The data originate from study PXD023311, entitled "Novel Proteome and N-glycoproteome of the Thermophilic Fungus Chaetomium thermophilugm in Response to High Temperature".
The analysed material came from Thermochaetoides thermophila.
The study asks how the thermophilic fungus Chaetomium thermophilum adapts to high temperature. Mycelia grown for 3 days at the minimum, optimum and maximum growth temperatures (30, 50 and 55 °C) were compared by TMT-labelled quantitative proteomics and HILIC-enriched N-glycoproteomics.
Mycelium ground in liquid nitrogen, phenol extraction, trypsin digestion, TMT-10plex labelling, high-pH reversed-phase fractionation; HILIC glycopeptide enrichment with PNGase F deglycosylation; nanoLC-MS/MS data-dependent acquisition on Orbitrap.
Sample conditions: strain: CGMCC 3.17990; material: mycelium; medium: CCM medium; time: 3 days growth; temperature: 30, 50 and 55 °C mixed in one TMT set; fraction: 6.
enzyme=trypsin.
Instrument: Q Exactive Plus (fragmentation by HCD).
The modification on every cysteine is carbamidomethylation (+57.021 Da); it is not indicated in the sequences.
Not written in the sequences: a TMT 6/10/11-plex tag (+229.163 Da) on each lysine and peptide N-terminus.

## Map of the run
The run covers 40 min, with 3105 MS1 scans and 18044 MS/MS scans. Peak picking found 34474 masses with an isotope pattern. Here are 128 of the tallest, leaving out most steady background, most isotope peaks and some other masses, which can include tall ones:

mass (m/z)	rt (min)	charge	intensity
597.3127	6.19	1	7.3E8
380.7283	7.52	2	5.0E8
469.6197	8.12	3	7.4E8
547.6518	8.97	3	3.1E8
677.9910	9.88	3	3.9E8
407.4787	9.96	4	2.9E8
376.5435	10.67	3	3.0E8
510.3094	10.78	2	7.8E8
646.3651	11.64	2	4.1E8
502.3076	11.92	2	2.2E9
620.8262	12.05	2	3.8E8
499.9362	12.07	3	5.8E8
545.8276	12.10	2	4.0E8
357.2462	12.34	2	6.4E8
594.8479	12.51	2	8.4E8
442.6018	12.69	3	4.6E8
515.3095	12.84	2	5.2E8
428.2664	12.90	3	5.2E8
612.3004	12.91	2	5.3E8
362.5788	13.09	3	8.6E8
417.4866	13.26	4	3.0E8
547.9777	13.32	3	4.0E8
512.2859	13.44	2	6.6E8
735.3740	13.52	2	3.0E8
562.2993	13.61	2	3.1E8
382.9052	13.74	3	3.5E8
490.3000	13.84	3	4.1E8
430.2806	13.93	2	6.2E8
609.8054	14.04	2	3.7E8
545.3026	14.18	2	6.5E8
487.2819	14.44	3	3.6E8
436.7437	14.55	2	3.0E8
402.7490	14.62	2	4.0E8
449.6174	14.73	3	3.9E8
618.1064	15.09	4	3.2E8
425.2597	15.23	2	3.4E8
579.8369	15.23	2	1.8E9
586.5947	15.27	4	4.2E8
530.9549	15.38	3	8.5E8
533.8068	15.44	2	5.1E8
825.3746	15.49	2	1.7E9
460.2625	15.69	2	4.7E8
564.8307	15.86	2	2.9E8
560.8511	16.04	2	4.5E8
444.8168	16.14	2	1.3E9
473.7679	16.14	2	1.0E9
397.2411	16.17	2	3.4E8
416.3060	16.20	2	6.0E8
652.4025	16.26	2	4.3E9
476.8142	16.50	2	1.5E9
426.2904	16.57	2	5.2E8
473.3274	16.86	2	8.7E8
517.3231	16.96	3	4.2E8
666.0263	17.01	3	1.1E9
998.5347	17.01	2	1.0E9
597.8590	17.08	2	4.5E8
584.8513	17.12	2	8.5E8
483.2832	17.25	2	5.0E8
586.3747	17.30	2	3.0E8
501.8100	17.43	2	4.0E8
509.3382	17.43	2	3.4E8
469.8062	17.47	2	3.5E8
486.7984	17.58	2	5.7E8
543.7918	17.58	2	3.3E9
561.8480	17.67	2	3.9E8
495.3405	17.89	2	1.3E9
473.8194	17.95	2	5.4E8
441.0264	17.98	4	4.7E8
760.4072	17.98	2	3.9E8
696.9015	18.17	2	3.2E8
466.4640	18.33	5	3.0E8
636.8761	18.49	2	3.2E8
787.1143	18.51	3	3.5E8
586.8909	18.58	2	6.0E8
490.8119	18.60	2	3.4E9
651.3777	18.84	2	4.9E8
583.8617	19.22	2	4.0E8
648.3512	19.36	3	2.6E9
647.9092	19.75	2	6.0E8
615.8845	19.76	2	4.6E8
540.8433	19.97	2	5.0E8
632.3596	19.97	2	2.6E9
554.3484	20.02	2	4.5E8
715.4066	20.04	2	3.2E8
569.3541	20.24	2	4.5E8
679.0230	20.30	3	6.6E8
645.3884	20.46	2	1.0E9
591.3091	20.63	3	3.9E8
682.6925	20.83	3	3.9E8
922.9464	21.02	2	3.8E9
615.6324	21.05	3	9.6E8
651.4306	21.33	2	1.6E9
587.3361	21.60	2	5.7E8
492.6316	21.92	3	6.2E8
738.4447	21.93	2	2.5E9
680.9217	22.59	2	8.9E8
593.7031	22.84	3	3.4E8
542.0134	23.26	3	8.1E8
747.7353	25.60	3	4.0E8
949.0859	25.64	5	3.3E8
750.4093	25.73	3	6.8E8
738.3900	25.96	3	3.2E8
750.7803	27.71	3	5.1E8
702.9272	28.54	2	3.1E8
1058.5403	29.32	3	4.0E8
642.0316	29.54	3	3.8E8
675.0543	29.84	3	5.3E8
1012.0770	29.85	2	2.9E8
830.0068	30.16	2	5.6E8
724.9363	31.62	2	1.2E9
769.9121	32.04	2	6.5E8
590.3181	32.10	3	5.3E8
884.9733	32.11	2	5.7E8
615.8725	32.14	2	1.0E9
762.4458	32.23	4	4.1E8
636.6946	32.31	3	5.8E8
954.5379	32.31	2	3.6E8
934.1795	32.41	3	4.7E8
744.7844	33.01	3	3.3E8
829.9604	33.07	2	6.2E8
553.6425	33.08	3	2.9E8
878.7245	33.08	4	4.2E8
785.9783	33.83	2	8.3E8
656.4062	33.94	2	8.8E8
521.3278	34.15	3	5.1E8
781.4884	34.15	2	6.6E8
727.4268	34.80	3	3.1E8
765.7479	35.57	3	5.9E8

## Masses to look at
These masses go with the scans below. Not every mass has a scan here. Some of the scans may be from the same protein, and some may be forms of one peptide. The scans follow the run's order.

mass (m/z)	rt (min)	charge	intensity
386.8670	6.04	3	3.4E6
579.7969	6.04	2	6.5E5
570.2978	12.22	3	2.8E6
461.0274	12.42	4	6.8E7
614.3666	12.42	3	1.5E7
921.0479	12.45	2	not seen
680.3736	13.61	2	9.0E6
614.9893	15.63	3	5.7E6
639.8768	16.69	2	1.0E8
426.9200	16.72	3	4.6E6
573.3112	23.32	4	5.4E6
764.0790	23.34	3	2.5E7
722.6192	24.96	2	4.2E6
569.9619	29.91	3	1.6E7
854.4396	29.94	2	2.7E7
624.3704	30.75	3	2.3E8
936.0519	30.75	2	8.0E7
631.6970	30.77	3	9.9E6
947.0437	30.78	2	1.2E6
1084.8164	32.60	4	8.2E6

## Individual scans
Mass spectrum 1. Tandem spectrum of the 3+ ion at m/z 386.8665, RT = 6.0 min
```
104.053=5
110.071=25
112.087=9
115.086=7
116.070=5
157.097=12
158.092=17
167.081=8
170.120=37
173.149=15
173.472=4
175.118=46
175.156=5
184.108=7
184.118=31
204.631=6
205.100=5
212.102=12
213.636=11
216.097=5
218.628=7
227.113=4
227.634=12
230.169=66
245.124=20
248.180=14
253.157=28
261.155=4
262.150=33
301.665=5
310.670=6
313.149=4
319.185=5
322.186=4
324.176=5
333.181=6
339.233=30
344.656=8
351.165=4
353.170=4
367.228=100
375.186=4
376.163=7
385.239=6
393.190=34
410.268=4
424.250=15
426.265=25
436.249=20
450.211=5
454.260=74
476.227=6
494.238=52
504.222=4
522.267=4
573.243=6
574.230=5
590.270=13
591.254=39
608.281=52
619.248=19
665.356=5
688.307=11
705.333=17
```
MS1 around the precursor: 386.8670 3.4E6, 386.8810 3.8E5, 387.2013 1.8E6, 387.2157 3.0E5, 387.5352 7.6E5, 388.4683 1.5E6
Top hit: HSPNTMSR - confident, 99%
Labelled peaks:
```
104.053=5 immonium M
110.071=25 immonium H
112.087=9 immonium R-NH3
115.086=7 none
116.070=5 none
157.097=12 none
158.092=17 y1-NH3
167.081=8 none
170.120=37 none
173.149=15 none
173.472=4 none
175.118=46 y1
175.156=5 none
184.108=7 int(PN-CO)
184.118=31 b1++
204.631=6 none
205.100=5 none
212.102=12 int(PN)
213.636=11 none
216.097=5 int(NT)
218.628=7 b2-H2O++
227.113=4 none
227.634=12 b2++
230.169=66 intact tag
245.124=20 y2-NH3
248.180=14 none
253.157=28 none
261.155=4 none
262.150=33 y2
301.665=5 none
310.670=6 none
313.149=4 int(PNT)
319.185=5 none
322.186=4 none
324.176=5 b4-H2O++
333.181=6 b4++
339.233=30 a1
344.656=8 y6-NH3++
351.165=4 none
353.170=4 y6++
367.228=100 b1
375.186=4 none
376.163=7 y3-NH3
385.239=6 none
393.190=34 y3
410.268=4 none
424.250=15 none
426.265=25 a2
436.249=20 b2-H2O
450.211=5 none
454.260=74 b2
476.227=6 y4-H2O
494.238=52 y4
504.222=4 none
522.267=4 none
573.243=6 none
574.230=5 none
590.270=13 y5-H2O
591.254=39 y5-NH3
608.281=52 y5
619.248=19 none
665.356=5 b4
688.307=11 y6-NH3
705.333=17 y6
```

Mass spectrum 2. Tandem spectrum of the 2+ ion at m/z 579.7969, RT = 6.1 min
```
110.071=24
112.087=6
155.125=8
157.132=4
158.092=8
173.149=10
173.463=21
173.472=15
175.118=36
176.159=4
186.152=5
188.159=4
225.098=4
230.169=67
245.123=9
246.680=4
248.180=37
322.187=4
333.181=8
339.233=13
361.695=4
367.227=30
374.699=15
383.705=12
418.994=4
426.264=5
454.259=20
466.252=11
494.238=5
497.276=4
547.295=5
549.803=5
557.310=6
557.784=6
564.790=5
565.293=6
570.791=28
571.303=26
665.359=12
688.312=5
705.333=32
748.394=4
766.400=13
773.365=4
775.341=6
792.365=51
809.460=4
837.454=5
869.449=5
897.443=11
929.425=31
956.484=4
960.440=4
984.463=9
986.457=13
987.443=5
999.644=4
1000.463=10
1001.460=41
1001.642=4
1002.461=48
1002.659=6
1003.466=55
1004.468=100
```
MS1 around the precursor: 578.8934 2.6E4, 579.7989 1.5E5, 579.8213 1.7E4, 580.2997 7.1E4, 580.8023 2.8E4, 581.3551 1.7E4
Same neutral mass as scan 1, in a different charge state and at about the same time. The peaks in common include scan 1's b1, b2, b4, b4++, y1, y4 and y6.
Top hit: HSPNTMSR - confident, 99%
Labelled peaks:
```
110.071=24 immonium H
112.087=6 immonium R-NH3
155.125=8 none
157.132=4 none
158.092=8 y1-NH3
173.149=10 none
173.463=21 none
173.472=15 none
175.118=36 y1
176.159=4 none
186.152=5 none
188.159=4 none
225.098=4 none
230.169=67 intact tag
245.123=9 y2-NH3
246.680=4 none
248.180=37 none
322.187=4 none
333.181=8 b4++
339.233=13 a1
361.695=4 none
367.227=30 b1
374.699=15 b5-H2O++
383.705=12 b5++
418.994=4 none
426.264=5 a2
454.259=20 b2
466.252=11 none
494.238=5 y4
497.276=4 none
547.295=5 none
549.803=5 none
557.310=6 none
557.784=6 none
564.790=5 none
565.293=6 none
570.791=28 precursor-H2O++
571.303=26 none
665.359=12 b4
688.312=5 y6-NH3
705.333=32 y6
748.394=4 b5-H2O
766.400=13 b5
773.365=4 none
775.341=6 y7-NH3
792.365=51 y7
809.460=4 none
837.454=5 none
869.449=5 a6
897.443=11 b6
929.425=31 none
956.484=4 none
960.440=4 none
984.463=9 none
986.457=13 none
987.443=5 none
999.644=4 none
1000.463=10 none
1001.460=41 none
1001.642=4 none
1002.461=48 none
1002.659=6 none
1003.466=55 none
1004.468=100 none
```

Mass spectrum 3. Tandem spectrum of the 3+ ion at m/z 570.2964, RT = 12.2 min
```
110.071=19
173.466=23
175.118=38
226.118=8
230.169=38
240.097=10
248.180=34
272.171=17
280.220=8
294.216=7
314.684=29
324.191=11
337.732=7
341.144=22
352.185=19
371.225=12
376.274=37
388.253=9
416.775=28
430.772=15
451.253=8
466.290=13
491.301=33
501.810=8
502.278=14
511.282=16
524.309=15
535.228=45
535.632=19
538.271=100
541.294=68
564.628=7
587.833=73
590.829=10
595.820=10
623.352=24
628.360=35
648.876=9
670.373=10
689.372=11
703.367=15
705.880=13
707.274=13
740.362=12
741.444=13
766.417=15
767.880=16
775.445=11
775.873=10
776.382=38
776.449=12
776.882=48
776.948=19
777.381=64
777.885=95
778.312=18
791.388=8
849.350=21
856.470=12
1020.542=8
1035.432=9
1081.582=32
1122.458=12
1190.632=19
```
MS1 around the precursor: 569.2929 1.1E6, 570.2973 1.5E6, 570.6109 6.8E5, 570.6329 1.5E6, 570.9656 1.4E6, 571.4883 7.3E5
Top hit: KSWAAGDACQ[Deamidated]R - confident, 99%
Labelled peaks:
```
110.071=19 none
173.466=23 none
175.118=38 y1
226.118=8 none
230.169=38 intact tag
240.097=10 none
248.180=34 none
272.171=17 none
280.220=8 none
294.216=7 b1++
314.684=29 none
324.191=11 none
337.732=7 b2++
341.144=22 none
352.185=19 none
371.225=12 none
376.274=37 none
388.253=9 none
416.775=28 none
430.772=15 b3++
451.253=8 none
466.290=13 b4++
491.301=33 none
501.810=8 b5++
502.278=14 none
511.282=16 none
524.309=15 none
535.228=45 y4
535.632=19 none
538.271=100 none
541.294=68 none
564.628=7 none
587.833=73 b7++
590.829=10 none
595.820=10 none
623.352=24 b8++
628.360=35 none
648.876=9 none
670.373=10 none
689.372=11 none
703.367=15 b9++
705.880=13 none
707.274=13 y6
740.362=12 none
741.444=13 none
766.417=15 none
767.880=16 b10++
775.445=11 none
775.873=10 none
776.382=38 none
776.449=12 none
776.882=48 none
776.948=19 none
777.381=64 none
777.885=95 none
778.312=18 y7
791.388=8 none
849.350=21 y8
856.470=12 none
1020.542=8 none
1035.432=9 y9
1081.582=32 none
1122.458=12 y10
1190.632=19 none
```

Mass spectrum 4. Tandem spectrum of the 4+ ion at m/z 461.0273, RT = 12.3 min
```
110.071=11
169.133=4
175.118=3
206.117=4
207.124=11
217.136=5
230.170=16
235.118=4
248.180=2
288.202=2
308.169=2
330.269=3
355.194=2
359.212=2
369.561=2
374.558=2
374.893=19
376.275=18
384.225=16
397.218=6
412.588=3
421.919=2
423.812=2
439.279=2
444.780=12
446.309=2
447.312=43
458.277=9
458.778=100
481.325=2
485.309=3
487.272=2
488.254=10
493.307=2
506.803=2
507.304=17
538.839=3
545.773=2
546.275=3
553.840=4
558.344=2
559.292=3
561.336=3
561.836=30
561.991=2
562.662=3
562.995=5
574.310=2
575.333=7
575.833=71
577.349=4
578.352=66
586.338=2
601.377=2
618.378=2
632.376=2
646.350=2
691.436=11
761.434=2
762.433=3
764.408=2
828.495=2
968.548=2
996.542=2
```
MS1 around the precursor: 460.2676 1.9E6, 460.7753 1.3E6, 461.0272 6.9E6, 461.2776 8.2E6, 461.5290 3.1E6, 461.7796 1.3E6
Top hit: EEAKPHIMAK - confident, 99%
Labelled peaks:
```
110.071=11 immonium H
169.133=4 none
175.118=3 none
206.117=4 none
207.124=11 int(PH-CO)
217.136=5 none
230.170=16 intact tag
235.118=4 int(PH)
248.180=2 none
288.202=2 none
308.169=2 none
330.269=3 none
355.194=2 none
359.212=2 b1
369.561=2 none
374.558=2 none
374.893=19 none
376.275=18 y1
384.225=16 b6+++
397.218=6 none
412.588=3 none
421.919=2 b7+++
423.812=2 none
439.279=2 none
444.780=12 none
446.309=2 none
447.312=43 y2
458.277=9 none
458.778=100 b4++
481.325=2 none
485.309=3 none
487.272=2 none
488.254=10 b2
493.307=2 none
506.803=2 none
507.304=17 b5++
538.839=3 none
545.773=2 none
546.275=3 none
553.840=4 none
558.344=2 int(EAK)
559.292=3 b3
561.336=3 none
561.836=30 none
561.991=2 none
562.662=3 none
562.995=5 none
574.310=2 none
575.333=7 none
575.833=71 b6++
577.349=4 none
578.352=66 y3
586.338=2 none
601.377=2 none
618.378=2 none
632.376=2 b7++
646.350=2 none
691.436=11 y4
761.434=2 none
762.433=3 none
764.408=2 none
828.495=2 y5
968.548=2 none
996.542=2 none
```

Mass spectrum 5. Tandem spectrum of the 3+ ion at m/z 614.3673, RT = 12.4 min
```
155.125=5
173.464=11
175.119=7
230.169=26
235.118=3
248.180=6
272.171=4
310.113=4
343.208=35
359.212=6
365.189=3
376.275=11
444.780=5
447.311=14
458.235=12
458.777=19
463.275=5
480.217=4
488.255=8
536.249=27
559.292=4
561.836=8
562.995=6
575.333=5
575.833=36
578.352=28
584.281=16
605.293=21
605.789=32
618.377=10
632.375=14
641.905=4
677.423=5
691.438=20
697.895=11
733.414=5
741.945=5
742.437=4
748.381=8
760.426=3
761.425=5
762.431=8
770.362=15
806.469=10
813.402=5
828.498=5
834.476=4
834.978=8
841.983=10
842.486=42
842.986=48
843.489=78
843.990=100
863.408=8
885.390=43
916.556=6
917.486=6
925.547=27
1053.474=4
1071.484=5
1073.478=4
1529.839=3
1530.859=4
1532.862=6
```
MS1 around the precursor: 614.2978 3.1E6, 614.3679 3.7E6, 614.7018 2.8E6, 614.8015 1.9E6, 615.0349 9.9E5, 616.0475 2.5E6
The same neutral mass as scan 4, at another charge and at about the same time. Shared peaks include that scan's b4++, b6++, b7++, y1, y2, y3, y4 and y5.
Top hit: EEAKPHIMAK - confident, 99%
Labelled peaks:
```
155.125=5 none
173.464=11 none
175.119=7 none
230.169=26 intact tag
235.118=3 none
248.180=6 none
272.171=4 none
310.113=4 none
343.208=35 none
359.212=6 b1
365.189=3 none
376.275=11 y1
444.780=5 none
447.311=14 y2
458.235=12 none
458.777=19 b4++
463.275=5 y6++
480.217=4 none
488.255=8 b2
536.249=27 none
559.292=4 b3
561.836=8 none
562.995=6 none
575.333=5 none
575.833=36 b6++
578.352=28 y3
584.281=16 none
605.293=21 none
605.789=32 none
618.377=10 none
632.375=14 b7++
641.905=4 y7++
677.423=5 y8++
691.438=20 y4
697.895=11 b8++
733.414=5 b9++
741.945=5 y9++
742.437=4 none
748.381=8 none
760.426=3 none
761.425=5 none
762.431=8 none
770.362=15 none
806.469=10 none
813.402=5 none
828.498=5 y5
834.476=4 none
834.978=8 none
841.983=10 none
842.486=42 none
842.986=48 none
843.489=78 none
843.990=100 none
863.408=8 none
885.390=43 none
916.556=6 b4
917.486=6 none
925.547=27 y6
1053.474=4 none
1071.484=5 none
1073.478=4 none
1529.839=3 none
1530.859=4 none
1532.862=6 none
```

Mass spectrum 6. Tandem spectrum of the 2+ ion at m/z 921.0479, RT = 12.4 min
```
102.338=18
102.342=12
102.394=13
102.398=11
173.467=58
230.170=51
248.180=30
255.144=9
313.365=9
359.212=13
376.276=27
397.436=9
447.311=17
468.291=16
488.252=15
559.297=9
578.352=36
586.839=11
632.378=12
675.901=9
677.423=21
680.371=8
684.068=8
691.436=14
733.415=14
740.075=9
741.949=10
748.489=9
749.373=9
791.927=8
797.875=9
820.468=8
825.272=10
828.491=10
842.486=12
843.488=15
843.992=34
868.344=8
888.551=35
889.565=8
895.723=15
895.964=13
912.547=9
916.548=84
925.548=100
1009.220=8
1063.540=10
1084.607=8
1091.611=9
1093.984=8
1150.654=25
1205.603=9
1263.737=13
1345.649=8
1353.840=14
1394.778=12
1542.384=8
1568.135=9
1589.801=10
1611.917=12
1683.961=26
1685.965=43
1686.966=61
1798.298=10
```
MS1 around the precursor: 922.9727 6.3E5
The same neutral mass as scan 4, in a different charge state and at about the same time. Recurring here: that scan's b2, b3, b7++, y1, y2, y3, y4 and y5.
Top hit: EEAKPHIMAK - confident, 99%
Labelled peaks:
```
102.338=18 none
102.342=12 none
102.394=13 none
102.398=11 none
173.467=58 none
230.170=51 intact tag
248.180=30 none
255.144=9 none
313.365=9 none
359.212=13 b1
376.276=27 y1
397.436=9 none
447.311=17 y2
468.291=16 none
488.252=15 b2
559.297=9 b3
578.352=36 y3
586.839=11 none
632.378=12 b7++
675.901=9 none
677.423=21 y8++
680.371=8 none
684.068=8 none
691.436=14 y4
733.415=14 b9++
740.075=9 none
741.949=10 y9++
748.489=9 none
749.373=9 none
791.927=8 none
797.875=9 none
820.468=8 none
825.272=10 none
828.491=10 y5
842.486=12 none
843.488=15 none
843.992=34 none
868.344=8 none
888.551=35 a4
889.565=8 none
895.723=15 none
895.964=13 none
912.547=9 precursor-NH3++
916.548=84 b4
925.548=100 y6
1009.220=8 none
1063.540=10 none
1084.607=8 none
1091.611=9 none
1093.984=8 none
1150.654=25 b6
1205.603=9 none
1263.737=13 b7
1345.649=8 none
1353.840=14 y8
1394.778=12 b8
1542.384=8 none
1568.135=9 none
1589.801=10 none
1611.917=12 none
1683.961=26 none
1685.965=43 none
1686.966=61 none
1798.298=10 none
```

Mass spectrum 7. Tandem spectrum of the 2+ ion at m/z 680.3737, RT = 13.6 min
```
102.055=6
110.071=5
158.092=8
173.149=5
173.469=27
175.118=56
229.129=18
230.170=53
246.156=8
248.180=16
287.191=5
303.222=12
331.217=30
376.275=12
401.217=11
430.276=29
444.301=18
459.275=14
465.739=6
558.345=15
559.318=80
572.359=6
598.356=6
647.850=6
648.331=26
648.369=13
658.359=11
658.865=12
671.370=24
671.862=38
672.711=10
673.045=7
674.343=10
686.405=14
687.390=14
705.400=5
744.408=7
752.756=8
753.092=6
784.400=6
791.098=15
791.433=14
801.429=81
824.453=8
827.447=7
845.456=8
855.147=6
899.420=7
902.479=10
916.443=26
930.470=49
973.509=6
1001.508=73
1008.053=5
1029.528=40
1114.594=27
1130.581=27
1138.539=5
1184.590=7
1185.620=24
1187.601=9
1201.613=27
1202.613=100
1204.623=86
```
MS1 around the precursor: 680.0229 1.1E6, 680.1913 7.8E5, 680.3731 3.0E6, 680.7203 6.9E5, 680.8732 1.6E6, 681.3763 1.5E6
Top hit: TLNQDEAIAR - confident, 99%
Labelled peaks:
```
102.055=6 immonium E
110.071=5 none
158.092=8 y1-NH3
173.149=5 none
173.469=27 none
175.118=56 y1
229.129=18 y2-NH3
230.170=53 intact tag
246.156=8 y2
248.180=16 none
287.191=5 none
303.222=12 a1
331.217=30 b1
376.275=12 none
401.217=11 none
430.276=29 y4
444.301=18 b2
459.275=14 none
465.739=6 none
558.345=15 b3
559.318=80 y5
572.359=6 none
598.356=6 none
647.850=6 none
648.331=26 none
648.369=13 none
658.359=11 none
658.865=12 none
671.370=24 precursor-H2O++
671.862=38 precursor-NH3++
672.711=10 none
673.045=7 none
674.343=10 y6
686.405=14 b4
687.390=14 none
705.400=5 none
744.408=7 none
752.756=8 none
753.092=6 none
784.400=6 b5-NH3
791.098=15 none
791.433=14 none
801.429=81 b5
824.453=8 none
827.447=7 none
845.456=8 none
855.147=6 none
899.420=7 y8-NH3
902.479=10 a6
916.443=26 y8
930.470=49 b6
973.509=6 a7
1001.508=73 b7
1008.053=5 none
1029.528=40 y9
1114.594=27 b8
1130.581=27 none
1138.539=5 none
1184.590=7 none
1185.620=24 b9
1187.601=9 none
1201.613=27 none
1202.613=100 none
1204.623=86 none
```

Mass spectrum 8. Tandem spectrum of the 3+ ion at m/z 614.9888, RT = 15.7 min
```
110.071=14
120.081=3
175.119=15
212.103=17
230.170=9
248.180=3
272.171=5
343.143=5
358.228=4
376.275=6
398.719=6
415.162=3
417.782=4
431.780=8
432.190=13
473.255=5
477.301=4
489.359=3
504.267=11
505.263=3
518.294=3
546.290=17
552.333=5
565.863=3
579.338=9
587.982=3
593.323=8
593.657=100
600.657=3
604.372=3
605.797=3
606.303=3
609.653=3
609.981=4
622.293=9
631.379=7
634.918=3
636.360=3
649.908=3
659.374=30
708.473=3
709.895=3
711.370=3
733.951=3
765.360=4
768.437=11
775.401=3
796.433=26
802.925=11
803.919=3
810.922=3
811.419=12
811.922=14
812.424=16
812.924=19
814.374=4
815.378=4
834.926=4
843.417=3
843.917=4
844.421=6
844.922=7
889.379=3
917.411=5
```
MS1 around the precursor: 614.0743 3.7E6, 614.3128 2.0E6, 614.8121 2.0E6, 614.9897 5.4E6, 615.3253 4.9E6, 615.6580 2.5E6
Top hit: QFKPM[Oxidation]DNFADR - fairly confident, 90%
Labelled peaks:
```
110.071=14 none
120.081=3 immonium F
175.119=15 y1
212.103=17 none
230.170=9 intact tag
248.180=3 none
272.171=5 none
343.143=5 none
358.228=4 b1
376.275=6 none
398.719=6 none
415.162=3 none
417.782=4 none
431.780=8 b3++
432.190=13 none
473.255=5 none
477.301=4 a2
489.359=3 none
504.267=11 none
505.263=3 none
518.294=3 none
546.290=17 none
552.333=5 none
565.863=3 none
579.338=9 none
587.982=3 none
593.323=8 none
593.657=100 precursor-CH4SO+++
600.657=3 none
604.372=3 none
605.797=3 none
606.303=3 none
609.653=3 none
609.981=4 none
622.293=9 y5
631.379=7 none
634.918=3 none
636.360=3 none
649.908=3 none
659.374=30 none
708.473=3 none
709.895=3 none
711.370=3 none
733.951=3 none
765.360=4 none
768.437=11 none
775.401=3 none
796.433=26 none
802.925=11 none
803.919=3 none
810.922=3 none
811.419=12 none
811.922=14 none
812.424=16 none
812.924=19 none
814.374=4 none
815.378=4 none
834.926=4 b10++
843.417=3 none
843.917=4 none
844.421=6 none
844.922=7 none
889.379=3 none
917.411=5 y8-CH4SO
```

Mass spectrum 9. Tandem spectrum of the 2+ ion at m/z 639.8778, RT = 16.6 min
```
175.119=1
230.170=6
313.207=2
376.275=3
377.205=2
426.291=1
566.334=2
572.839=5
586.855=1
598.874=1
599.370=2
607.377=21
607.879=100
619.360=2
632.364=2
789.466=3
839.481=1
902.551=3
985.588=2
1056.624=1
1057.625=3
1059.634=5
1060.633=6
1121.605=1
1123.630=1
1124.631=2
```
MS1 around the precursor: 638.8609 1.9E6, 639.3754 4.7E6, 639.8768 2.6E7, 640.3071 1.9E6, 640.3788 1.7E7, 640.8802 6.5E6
Top hit: M[Oxidation]LGLNEK - fairly confident, 90%
Labelled peaks:
```
175.119=1 none
230.170=6 intact tag
313.207=2 none
376.275=3 y1
377.205=2 b1
426.291=1 b2-CH4SO
566.334=2 none
572.839=5 none
586.855=1 none
598.874=1 none
599.370=2 none
607.377=21 none
607.879=100 precursor-CH4SO++
619.360=2 y3
632.364=2 none
789.466=3 y5
839.481=1 b6-CH4SO
902.551=3 y6
985.588=2 none
1056.624=1 none
1057.625=3 none
1059.634=5 none
1060.633=6 none
1121.605=1 none
1123.630=1 none
1124.631=2 none
```

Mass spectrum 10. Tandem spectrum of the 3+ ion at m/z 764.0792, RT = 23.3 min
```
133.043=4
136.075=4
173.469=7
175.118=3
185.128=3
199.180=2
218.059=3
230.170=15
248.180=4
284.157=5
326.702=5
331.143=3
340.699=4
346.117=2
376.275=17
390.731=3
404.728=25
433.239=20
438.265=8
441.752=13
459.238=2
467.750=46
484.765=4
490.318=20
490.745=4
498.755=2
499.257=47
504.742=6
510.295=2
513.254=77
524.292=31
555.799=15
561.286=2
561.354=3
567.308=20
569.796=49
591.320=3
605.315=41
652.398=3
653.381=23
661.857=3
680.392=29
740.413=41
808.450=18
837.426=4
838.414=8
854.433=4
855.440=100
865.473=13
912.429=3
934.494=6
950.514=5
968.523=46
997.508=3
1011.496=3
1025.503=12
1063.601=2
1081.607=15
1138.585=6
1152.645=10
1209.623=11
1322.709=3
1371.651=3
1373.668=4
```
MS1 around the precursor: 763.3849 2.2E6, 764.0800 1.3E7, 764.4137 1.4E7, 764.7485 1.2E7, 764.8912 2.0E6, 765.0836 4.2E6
Top hit: AHEIQGCLALLN[Deamidated]SYNK - confident, 99%
Labelled peaks:
```
133.043=4 immonium C(cam)
136.075=4 immonium Y
173.469=7 none
175.118=3 none
185.128=3 int(LA)
199.180=2 none
218.059=3 int(GC)
230.170=15 intact tag
248.180=4 none
284.157=5 b3++
326.702=5 none
331.143=3 int(GCL)
340.699=4 b4++
346.117=2 int(QGC)
376.275=17 y1
390.731=3 none
404.728=25 b5++
433.239=20 b6++
438.265=8 b2
441.752=13 none
459.238=2 none
467.750=46 none
484.765=4 y6++
490.318=20 y2
490.745=4 none
498.755=2 none
499.257=47 none
504.742=6 b7-NH3++
510.295=2 none
513.254=77 b7++
524.292=31 none
555.799=15 none
561.286=2 b8-NH3++
561.354=3 none
567.308=20 b3
569.796=49 b8++
591.320=3 none
605.315=41 b9++
652.398=3 a4
653.381=23 y3
661.857=3 b10++
680.392=29 b4
740.413=41 y4
808.450=18 b5
837.426=4 y5-H2O
838.414=8 y5-NH3
854.433=4 none
855.440=100 y5
865.473=13 b6
912.429=3 none
934.494=6 none
950.514=5 y6-H2O
968.523=46 y6
997.508=3 a7
1011.496=3 none
1025.503=12 b7
1063.601=2 y7-H2O
1081.607=15 y7
1138.585=6 b8
1152.645=10 y8
1209.623=11 b9
1322.709=3 b10
1371.651=3 none
1373.668=4 none
```

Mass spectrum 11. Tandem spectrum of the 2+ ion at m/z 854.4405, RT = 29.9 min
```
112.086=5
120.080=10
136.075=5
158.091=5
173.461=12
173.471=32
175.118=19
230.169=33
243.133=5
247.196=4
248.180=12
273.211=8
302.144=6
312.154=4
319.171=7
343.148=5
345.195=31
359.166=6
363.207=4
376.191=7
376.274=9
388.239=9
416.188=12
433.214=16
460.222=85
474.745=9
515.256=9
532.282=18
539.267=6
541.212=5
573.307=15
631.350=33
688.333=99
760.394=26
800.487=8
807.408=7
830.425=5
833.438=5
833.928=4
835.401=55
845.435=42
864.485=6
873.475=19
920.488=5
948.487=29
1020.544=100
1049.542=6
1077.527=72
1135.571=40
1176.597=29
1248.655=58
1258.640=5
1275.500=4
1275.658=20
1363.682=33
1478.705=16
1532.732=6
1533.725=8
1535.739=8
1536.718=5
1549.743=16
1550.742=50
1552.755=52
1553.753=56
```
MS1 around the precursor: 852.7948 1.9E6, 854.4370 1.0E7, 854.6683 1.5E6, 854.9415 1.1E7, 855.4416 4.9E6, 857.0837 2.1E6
Top hit: DDIDFIEVVGGGSR - confident, 99%
Labelled peaks:
```
112.086=5 immonium R-NH3
120.080=10 immonium F
136.075=5 none
158.091=5 y1-NH3
173.461=12 none
173.471=32 none
175.118=19 y1
230.169=33 intact tag
243.133=5 int(IE)
247.196=4 none
248.180=12 none
273.211=8 none
302.144=6 y3-NH3
312.154=4 none
319.171=7 y3
343.148=5 none
345.195=31 b1
359.166=6 y4-NH3
363.207=4 none
376.191=7 y4
376.274=9 none
388.239=9 none
416.188=12 y5-NH3
433.214=16 y5
460.222=85 b2
474.745=9 none
515.256=9 y6-NH3
532.282=18 y6
539.267=6 none
541.212=5 none
573.307=15 b3
631.350=33 y7
688.333=99 b4
760.394=26 y8
800.487=8 none
807.408=7 a5
830.425=5 none
833.438=5 none
833.928=4 none
835.401=55 b5
845.435=42 precursor-H2O++
864.485=6 none
873.475=19 y9
920.488=5 a6
948.487=29 b6
1020.544=100 y10
1049.542=6 none
1077.527=72 b7
1135.571=40 y11
1176.597=29 b8
1248.655=58 y12
1258.640=5 none
1275.500=4 none
1275.658=20 b9
1363.682=33 y13
1478.705=16 none
1532.732=6 none
1533.725=8 none
1535.739=8 none
1536.718=5 none
1549.743=16 none
1550.742=50 none
1552.755=52 none
1553.753=56 none
```

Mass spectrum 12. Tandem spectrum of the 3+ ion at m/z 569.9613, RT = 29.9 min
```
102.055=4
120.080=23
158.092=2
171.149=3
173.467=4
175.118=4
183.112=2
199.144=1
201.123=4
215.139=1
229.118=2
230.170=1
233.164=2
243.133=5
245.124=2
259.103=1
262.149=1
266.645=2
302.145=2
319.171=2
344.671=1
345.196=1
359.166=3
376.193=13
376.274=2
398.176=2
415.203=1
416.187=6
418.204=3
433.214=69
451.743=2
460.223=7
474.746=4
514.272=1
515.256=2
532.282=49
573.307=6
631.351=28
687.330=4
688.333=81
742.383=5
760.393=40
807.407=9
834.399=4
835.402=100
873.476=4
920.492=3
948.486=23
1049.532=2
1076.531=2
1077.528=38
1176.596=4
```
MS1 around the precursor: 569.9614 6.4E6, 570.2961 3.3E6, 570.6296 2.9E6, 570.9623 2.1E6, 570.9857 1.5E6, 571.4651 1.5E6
Same neutral mass as scan 11, at another charge and at about the same time. The peaks in common include that scan's y1, y3, y4, y5, y6, y7, y8 and y9.
Top hit: DDIDFIEVVGGGSR - confident, 99%
Labelled peaks:
```
102.055=4 immonium E
120.080=23 immonium F
158.092=2 y1-NH3
171.149=3 int(VV-CO)
173.467=4 none
175.118=4 y1
183.112=2 none
199.144=1 int(VV)
201.123=4 int(DI-CO)
215.139=1 int(IE-CO)
229.118=2 int(DI)
230.170=1 intact tag
233.164=2 none
243.133=5 int(IE)
245.124=2 y2-NH3
259.103=1 int(GGGS)
262.149=1 y2
266.645=2 y6++
302.145=2 y3-NH3
319.171=2 y3
344.671=1 none
345.196=1 b1
359.166=3 y4-NH3
376.193=13 y4
376.274=2 none
398.176=2 none
415.203=1 y5-H2O
416.187=6 y5-NH3
418.204=3 none
433.214=69 y5
451.743=2 none
460.223=7 b2
474.746=4 none
514.272=1 y6-H2O
515.256=2 y6-NH3
532.282=49 y6
573.307=6 b3
631.351=28 y7
687.330=4 none
688.333=81 b4
742.383=5 y8-H2O
760.393=40 y8
807.407=9 a5
834.399=4 none
835.402=100 b5
873.476=4 y9
920.492=3 a6
948.486=23 b6
1049.532=2 a7
1076.531=2 none
1077.528=38 b7
1176.596=4 b8
```

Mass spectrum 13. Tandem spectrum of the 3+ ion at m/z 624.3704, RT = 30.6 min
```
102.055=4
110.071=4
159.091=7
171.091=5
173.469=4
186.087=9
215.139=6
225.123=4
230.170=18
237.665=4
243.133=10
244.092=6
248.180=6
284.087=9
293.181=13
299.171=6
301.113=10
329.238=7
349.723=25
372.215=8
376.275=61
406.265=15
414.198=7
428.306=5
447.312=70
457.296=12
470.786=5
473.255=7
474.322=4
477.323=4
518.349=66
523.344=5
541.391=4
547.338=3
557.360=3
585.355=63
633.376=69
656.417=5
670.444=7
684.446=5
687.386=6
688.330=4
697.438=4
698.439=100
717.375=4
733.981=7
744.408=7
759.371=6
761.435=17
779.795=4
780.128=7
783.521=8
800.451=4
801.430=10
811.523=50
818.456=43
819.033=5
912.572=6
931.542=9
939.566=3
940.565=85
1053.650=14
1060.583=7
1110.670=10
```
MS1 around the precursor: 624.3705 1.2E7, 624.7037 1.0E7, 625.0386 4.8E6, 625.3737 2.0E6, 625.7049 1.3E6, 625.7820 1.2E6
Top hit: VQQLIELGQDAAK - confident, 99%
Labelled peaks:
```
102.055=4 immonium E
110.071=4 none
159.091=7 none
171.091=5 none
173.469=4 none
186.087=9 int(GQ)
215.139=6 int(IE-CO)
225.123=4 int(IE-H2O)
230.170=18 intact tag
237.665=4 none
243.133=10 int(IE)
244.092=6 int(QD)
248.180=6 none
284.087=9 none
293.181=13 none
299.171=6 int(LGQ)
301.113=10 int(GQD)
329.238=7 b1
349.723=25 none
372.215=8 y5-H2O++
376.275=61 y1
406.265=15 none
414.198=7 int(LGQD)
428.306=5 none
447.312=70 y2
457.296=12 b2
470.786=5 none
473.255=7 none
474.322=4 none
477.323=4 none
518.349=66 y3
523.344=5 none
541.391=4 none
547.338=3 none
557.360=3 a3
585.355=63 b3
633.376=69 y4
656.417=5 none
670.444=7 a4
684.446=5 none
687.386=6 none
688.330=4 none
697.438=4 none
698.439=100 b4
717.375=4 none
733.981=7 none
744.408=7 y5-NH3
759.371=6 none
761.435=17 y5
779.795=4 none
780.128=7 none
783.521=8 none
800.451=4 y6-H2O
801.430=10 y6-NH3
811.523=50 b5
818.456=43 y6
819.033=5 none
912.572=6 a6
931.542=9 y7
939.566=3 none
940.565=85 b6
1053.650=14 b7
1060.583=7 y8
1110.670=10 b8
```

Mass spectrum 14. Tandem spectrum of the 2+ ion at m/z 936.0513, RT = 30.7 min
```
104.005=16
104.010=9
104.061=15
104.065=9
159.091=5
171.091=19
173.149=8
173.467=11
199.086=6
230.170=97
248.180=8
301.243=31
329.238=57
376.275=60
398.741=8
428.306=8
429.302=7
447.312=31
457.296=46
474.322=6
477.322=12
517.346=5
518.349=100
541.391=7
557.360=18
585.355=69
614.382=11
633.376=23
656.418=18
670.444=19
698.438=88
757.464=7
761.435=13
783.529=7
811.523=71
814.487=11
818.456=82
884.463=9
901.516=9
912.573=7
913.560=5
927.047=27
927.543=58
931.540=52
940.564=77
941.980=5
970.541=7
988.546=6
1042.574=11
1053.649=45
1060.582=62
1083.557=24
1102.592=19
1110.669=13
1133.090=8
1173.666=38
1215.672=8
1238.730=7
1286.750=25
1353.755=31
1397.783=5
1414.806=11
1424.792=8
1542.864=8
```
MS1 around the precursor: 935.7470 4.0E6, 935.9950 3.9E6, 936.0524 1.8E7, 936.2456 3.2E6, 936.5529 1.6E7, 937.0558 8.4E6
Same neutral mass as scan 13, in a different charge state and at about the same time. Recurring here: scan 13's y1, y2, y3, y4, y5, y6, y7 and y8.
Top hit: VQQLIELGQDAAK - confident, 99%
Labelled peaks:
```
104.005=16 none
104.010=9 none
104.061=15 none
104.065=9 none
159.091=5 none
171.091=19 none
173.149=8 none
173.467=11 none
199.086=6 none
230.170=97 intact tag
248.180=8 none
301.243=31 a1
329.238=57 b1
376.275=60 y1
398.741=8 none
428.306=8 none
429.302=7 a2
447.312=31 y2
457.296=46 b2
474.322=6 none
477.322=12 none
517.346=5 none
518.349=100 y3
541.391=7 none
557.360=18 a3
585.355=69 b3
614.382=11 none
633.376=23 y4
656.418=18 none
670.444=19 a4
698.438=88 b4
757.464=7 none
761.435=13 y5
783.529=7 a5
811.523=71 b5
814.487=11 none
818.456=82 y6
884.463=9 none
901.516=9 none
912.573=7 a6
913.560=5 none
927.047=27 precursor-H2O++
927.543=58 precursor-NH3++
931.540=52 y7
940.564=77 b6
941.980=5 none
970.541=7 none
988.546=6 none
1042.574=11 y8-H2O
1053.649=45 b7
1060.582=62 y8
1083.557=24 none
1102.592=19 none
1110.669=13 b8
1133.090=8 none
1173.666=38 y9
1215.672=8 none
1238.730=7 b9
1286.750=25 y10
1353.755=31 b10
1397.783=5 y11-NH3
1414.806=11 y11
1424.792=8 b11
1542.864=8 y12
```

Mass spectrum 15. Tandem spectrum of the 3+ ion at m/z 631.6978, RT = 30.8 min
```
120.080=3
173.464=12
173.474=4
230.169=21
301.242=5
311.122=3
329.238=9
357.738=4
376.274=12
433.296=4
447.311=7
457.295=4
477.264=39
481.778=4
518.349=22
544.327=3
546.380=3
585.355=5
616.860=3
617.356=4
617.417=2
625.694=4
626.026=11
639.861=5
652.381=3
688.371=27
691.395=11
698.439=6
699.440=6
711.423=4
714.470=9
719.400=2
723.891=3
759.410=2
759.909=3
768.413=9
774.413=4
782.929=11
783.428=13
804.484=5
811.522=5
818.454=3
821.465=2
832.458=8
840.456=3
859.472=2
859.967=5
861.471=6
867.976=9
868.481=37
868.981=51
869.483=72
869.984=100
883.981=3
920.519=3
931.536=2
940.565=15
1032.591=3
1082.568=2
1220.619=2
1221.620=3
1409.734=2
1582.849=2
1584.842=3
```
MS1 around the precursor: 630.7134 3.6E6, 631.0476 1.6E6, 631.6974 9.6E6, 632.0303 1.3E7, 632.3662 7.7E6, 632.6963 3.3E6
Compared with scan 13, this peptide measures about 21.98 Da heavier. Recurring here: scan 13's b2, b3, b4, b5, b6, y1, y2 and y3. Shifted by that mass: that scan's y8 to 1082.57.
Top hit: VQQLIELGQDAAK with a sodium ion in place of a proton (+21.982 Da) (unlocalised) - fairly confident, 90%
Labelled peaks:
```
120.080=3 none
173.464=12 none
173.474=4 none
230.169=21 intact tag
301.242=5 a1
311.122=3 none
329.238=9 b1
357.738=4 none
376.274=12 y1
433.296=4 none
447.311=7 y2
457.295=4 b2
477.264=39 y7++
481.778=4 none
518.349=22 y3
544.327=3 none
546.380=3 none
585.355=5 b3
616.860=3 none
617.356=4 none
617.417=2 none
625.694=4 precursor-H2O+++
626.026=11 precursor-NH3+++
639.861=5 none
652.381=3 none
688.371=27 none
691.395=11 none
698.439=6 b4
699.440=6 none
711.423=4 none
714.470=9 none
719.400=2 none
723.891=3 none
759.410=2 none
759.909=3 none
768.413=9 none
774.413=4 y12-NH3++
782.929=11 y12++
783.428=13 y12++ iso1
804.484=5 none
811.522=5 b5
818.454=3 none
821.465=2 none
832.458=8 none
840.456=3 none
859.472=2 none
859.967=5 none
861.471=6 none
867.976=9 none
868.481=37 none
868.981=51 none
869.483=72 none
869.984=100 none
883.981=3 none
920.519=3 none
931.536=2 none
940.565=15 b6
1032.591=3 none
1082.568=2 y8
1220.619=2 none
1221.620=3 none
1409.734=2 none
1582.849=2 none
1584.842=3 none
```

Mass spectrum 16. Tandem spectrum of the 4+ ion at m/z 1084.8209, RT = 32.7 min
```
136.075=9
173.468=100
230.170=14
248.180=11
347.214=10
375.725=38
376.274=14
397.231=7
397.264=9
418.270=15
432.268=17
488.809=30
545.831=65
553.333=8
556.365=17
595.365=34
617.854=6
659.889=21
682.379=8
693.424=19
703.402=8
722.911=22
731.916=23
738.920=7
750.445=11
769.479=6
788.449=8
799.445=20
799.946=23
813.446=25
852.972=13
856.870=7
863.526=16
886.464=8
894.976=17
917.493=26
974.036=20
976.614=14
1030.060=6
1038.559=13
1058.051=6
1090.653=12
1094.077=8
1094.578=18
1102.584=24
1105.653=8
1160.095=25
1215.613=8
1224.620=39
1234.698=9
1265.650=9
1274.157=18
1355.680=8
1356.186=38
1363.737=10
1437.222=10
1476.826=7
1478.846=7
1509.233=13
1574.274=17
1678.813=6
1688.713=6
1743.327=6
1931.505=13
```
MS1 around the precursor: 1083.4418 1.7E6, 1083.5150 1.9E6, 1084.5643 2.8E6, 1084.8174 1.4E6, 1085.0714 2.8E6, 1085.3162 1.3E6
Top hit: VNIHGILNVESGYYVEDQEIEEVIEENKEEK with an M+1 precursor - confident, 99%
Labelled peaks:
```
136.075=9 immonium Y
173.468=100 none
230.170=14 intact tag
248.180=11 none
347.214=10 b4++
375.725=38 b5++
376.274=14 y1
397.231=7 none
397.264=9 none
418.270=15 none
432.268=17 b6++
488.809=30 b7++
545.831=65 b8++
553.333=8 y5++
556.365=17 b3
595.365=34 b9++
617.854=6 y6++
659.889=21 b10++
682.379=8 y7++
693.424=19 b4
703.402=8 b11++
722.911=22 b12-H2O++
731.916=23 b12++
738.920=7 y8++
750.445=11 b5
769.479=6 none
788.449=8 y9++
799.445=20 none
799.946=23 none
813.446=25 b13++
852.972=13 y10++
856.870=7 none
863.526=16 b6
886.464=8 b14-NH3++
894.976=17 b14++
917.493=26 y11++
974.036=20 y12++
976.614=14 b7
1030.060=6 none
1038.559=13 y13++
1058.051=6 none
1090.653=12 b8
1094.077=8 y14-NH3++
1094.578=18 y14-NH3++ iso1
1102.584=24 y14++
1105.653=8 y5
1160.095=25 y15++
1215.613=8 y16-H2O++
1224.620=39 y16++
1234.698=9 y6
1265.650=9 y17-NH3++
1274.157=18 y17++
1355.680=8 y18++
1356.186=38 y18++ iso1
1363.737=10 y7
1437.222=10 y19++
1476.826=7 y8
1478.846=7 none
1509.233=13 y21++
1574.274=17 none
1678.813=6 none
1688.713=6 none
1743.327=6 none
1931.505=13 none
```

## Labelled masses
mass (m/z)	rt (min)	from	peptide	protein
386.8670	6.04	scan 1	HSPNTMSR	2-methylcitrate dehydratase-like protein (G0S1D1)
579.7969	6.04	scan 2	HSPNTMSR	2-methylcitrate dehydratase-like protein (G0S1D1)
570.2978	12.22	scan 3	KSWAAGDACQ[Deamidated]R	2-methylcitrate dehydratase-like protein (G0S1D1)
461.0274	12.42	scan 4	EEAKPHIMAK	2-methylcitrate dehydratase-like protein (G0S1D1)
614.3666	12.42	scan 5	EEAKPHIMAK	2-methylcitrate dehydratase-like protein (G0S1D1)
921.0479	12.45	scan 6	EEAKPHIMAK	2-methylcitrate dehydratase-like protein (G0S1D1)
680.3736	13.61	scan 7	TLNQDEAIAR	Uncharacterized protein (G0S8H3)
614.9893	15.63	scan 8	QFKPM[Oxidation]DNFADR	2-methylcitrate dehydratase-like protein (G0S1D1)
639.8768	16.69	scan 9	M[Oxidation]LGLNEK	2-methylcitrate dehydratase-like protein (G0S1D1)
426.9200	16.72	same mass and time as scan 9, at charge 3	M[Oxidation]LGLNEK	2-methylcitrate dehydratase-like protein (G0S1D1)
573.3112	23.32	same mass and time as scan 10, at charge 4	AHEIQGCLALLN[Deamidated]SYNK	2-methylcitrate dehydratase-like protein (G0S1D1)
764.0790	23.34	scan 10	AHEIQGCLALLN[Deamidated]SYNK	2-methylcitrate dehydratase-like protein (G0S1D1)
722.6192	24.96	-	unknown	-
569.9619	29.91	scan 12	DDIDFIEVVGGGSR	Uncharacterized protein (G0S8H3)
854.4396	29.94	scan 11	DDIDFIEVVGGGSR	Uncharacterized protein (G0S8H3)
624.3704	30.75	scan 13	VQQLIELGQDAAK	2-methylcitrate dehydratase-like protein (G0S1D1)
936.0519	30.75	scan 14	VQQLIELGQDAAK	2-methylcitrate dehydratase-like protein (G0S1D1)
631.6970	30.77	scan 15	VQQLIELGQDAAK with a sodium ion in place of a proton (+21.982 Da); the site is not settled	2-methylcitrate dehydratase-like protein (G0S1D1)
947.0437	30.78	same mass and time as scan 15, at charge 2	VQQLIELGQDAAK plus a sodium ion in place of a proton (+21.982 Da), site not determined	2-methylcitrate dehydratase-like protein (G0S1D1)
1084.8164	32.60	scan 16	VNIHGILNVESGYYVEDQEIEEVIEENKEEK with an M+1 precursor	Uncharacterized protein (G0S8H3)

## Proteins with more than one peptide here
- Scans 1, 2, 3, 4, 5, 6, 8, 9, 10, 13, 14 and 15: 7 peptides of 2-methylcitrate dehydratase-like protein (CTHT_0013170, G0S1D1, Chaetomium thermophilum). These scans cover residues 224-239, 259-265, 286-304, 408-418, 509-518 and 532-544 of its 566 residues.
- Scans 7, 11, 12 and 16: 3 peptides of Uncharacterized protein (CTHT_0029880, G0S8H3, Chaetomium thermophilum). These scans cover residues 331-344, 363-372 and 486-516 of its 757 residues.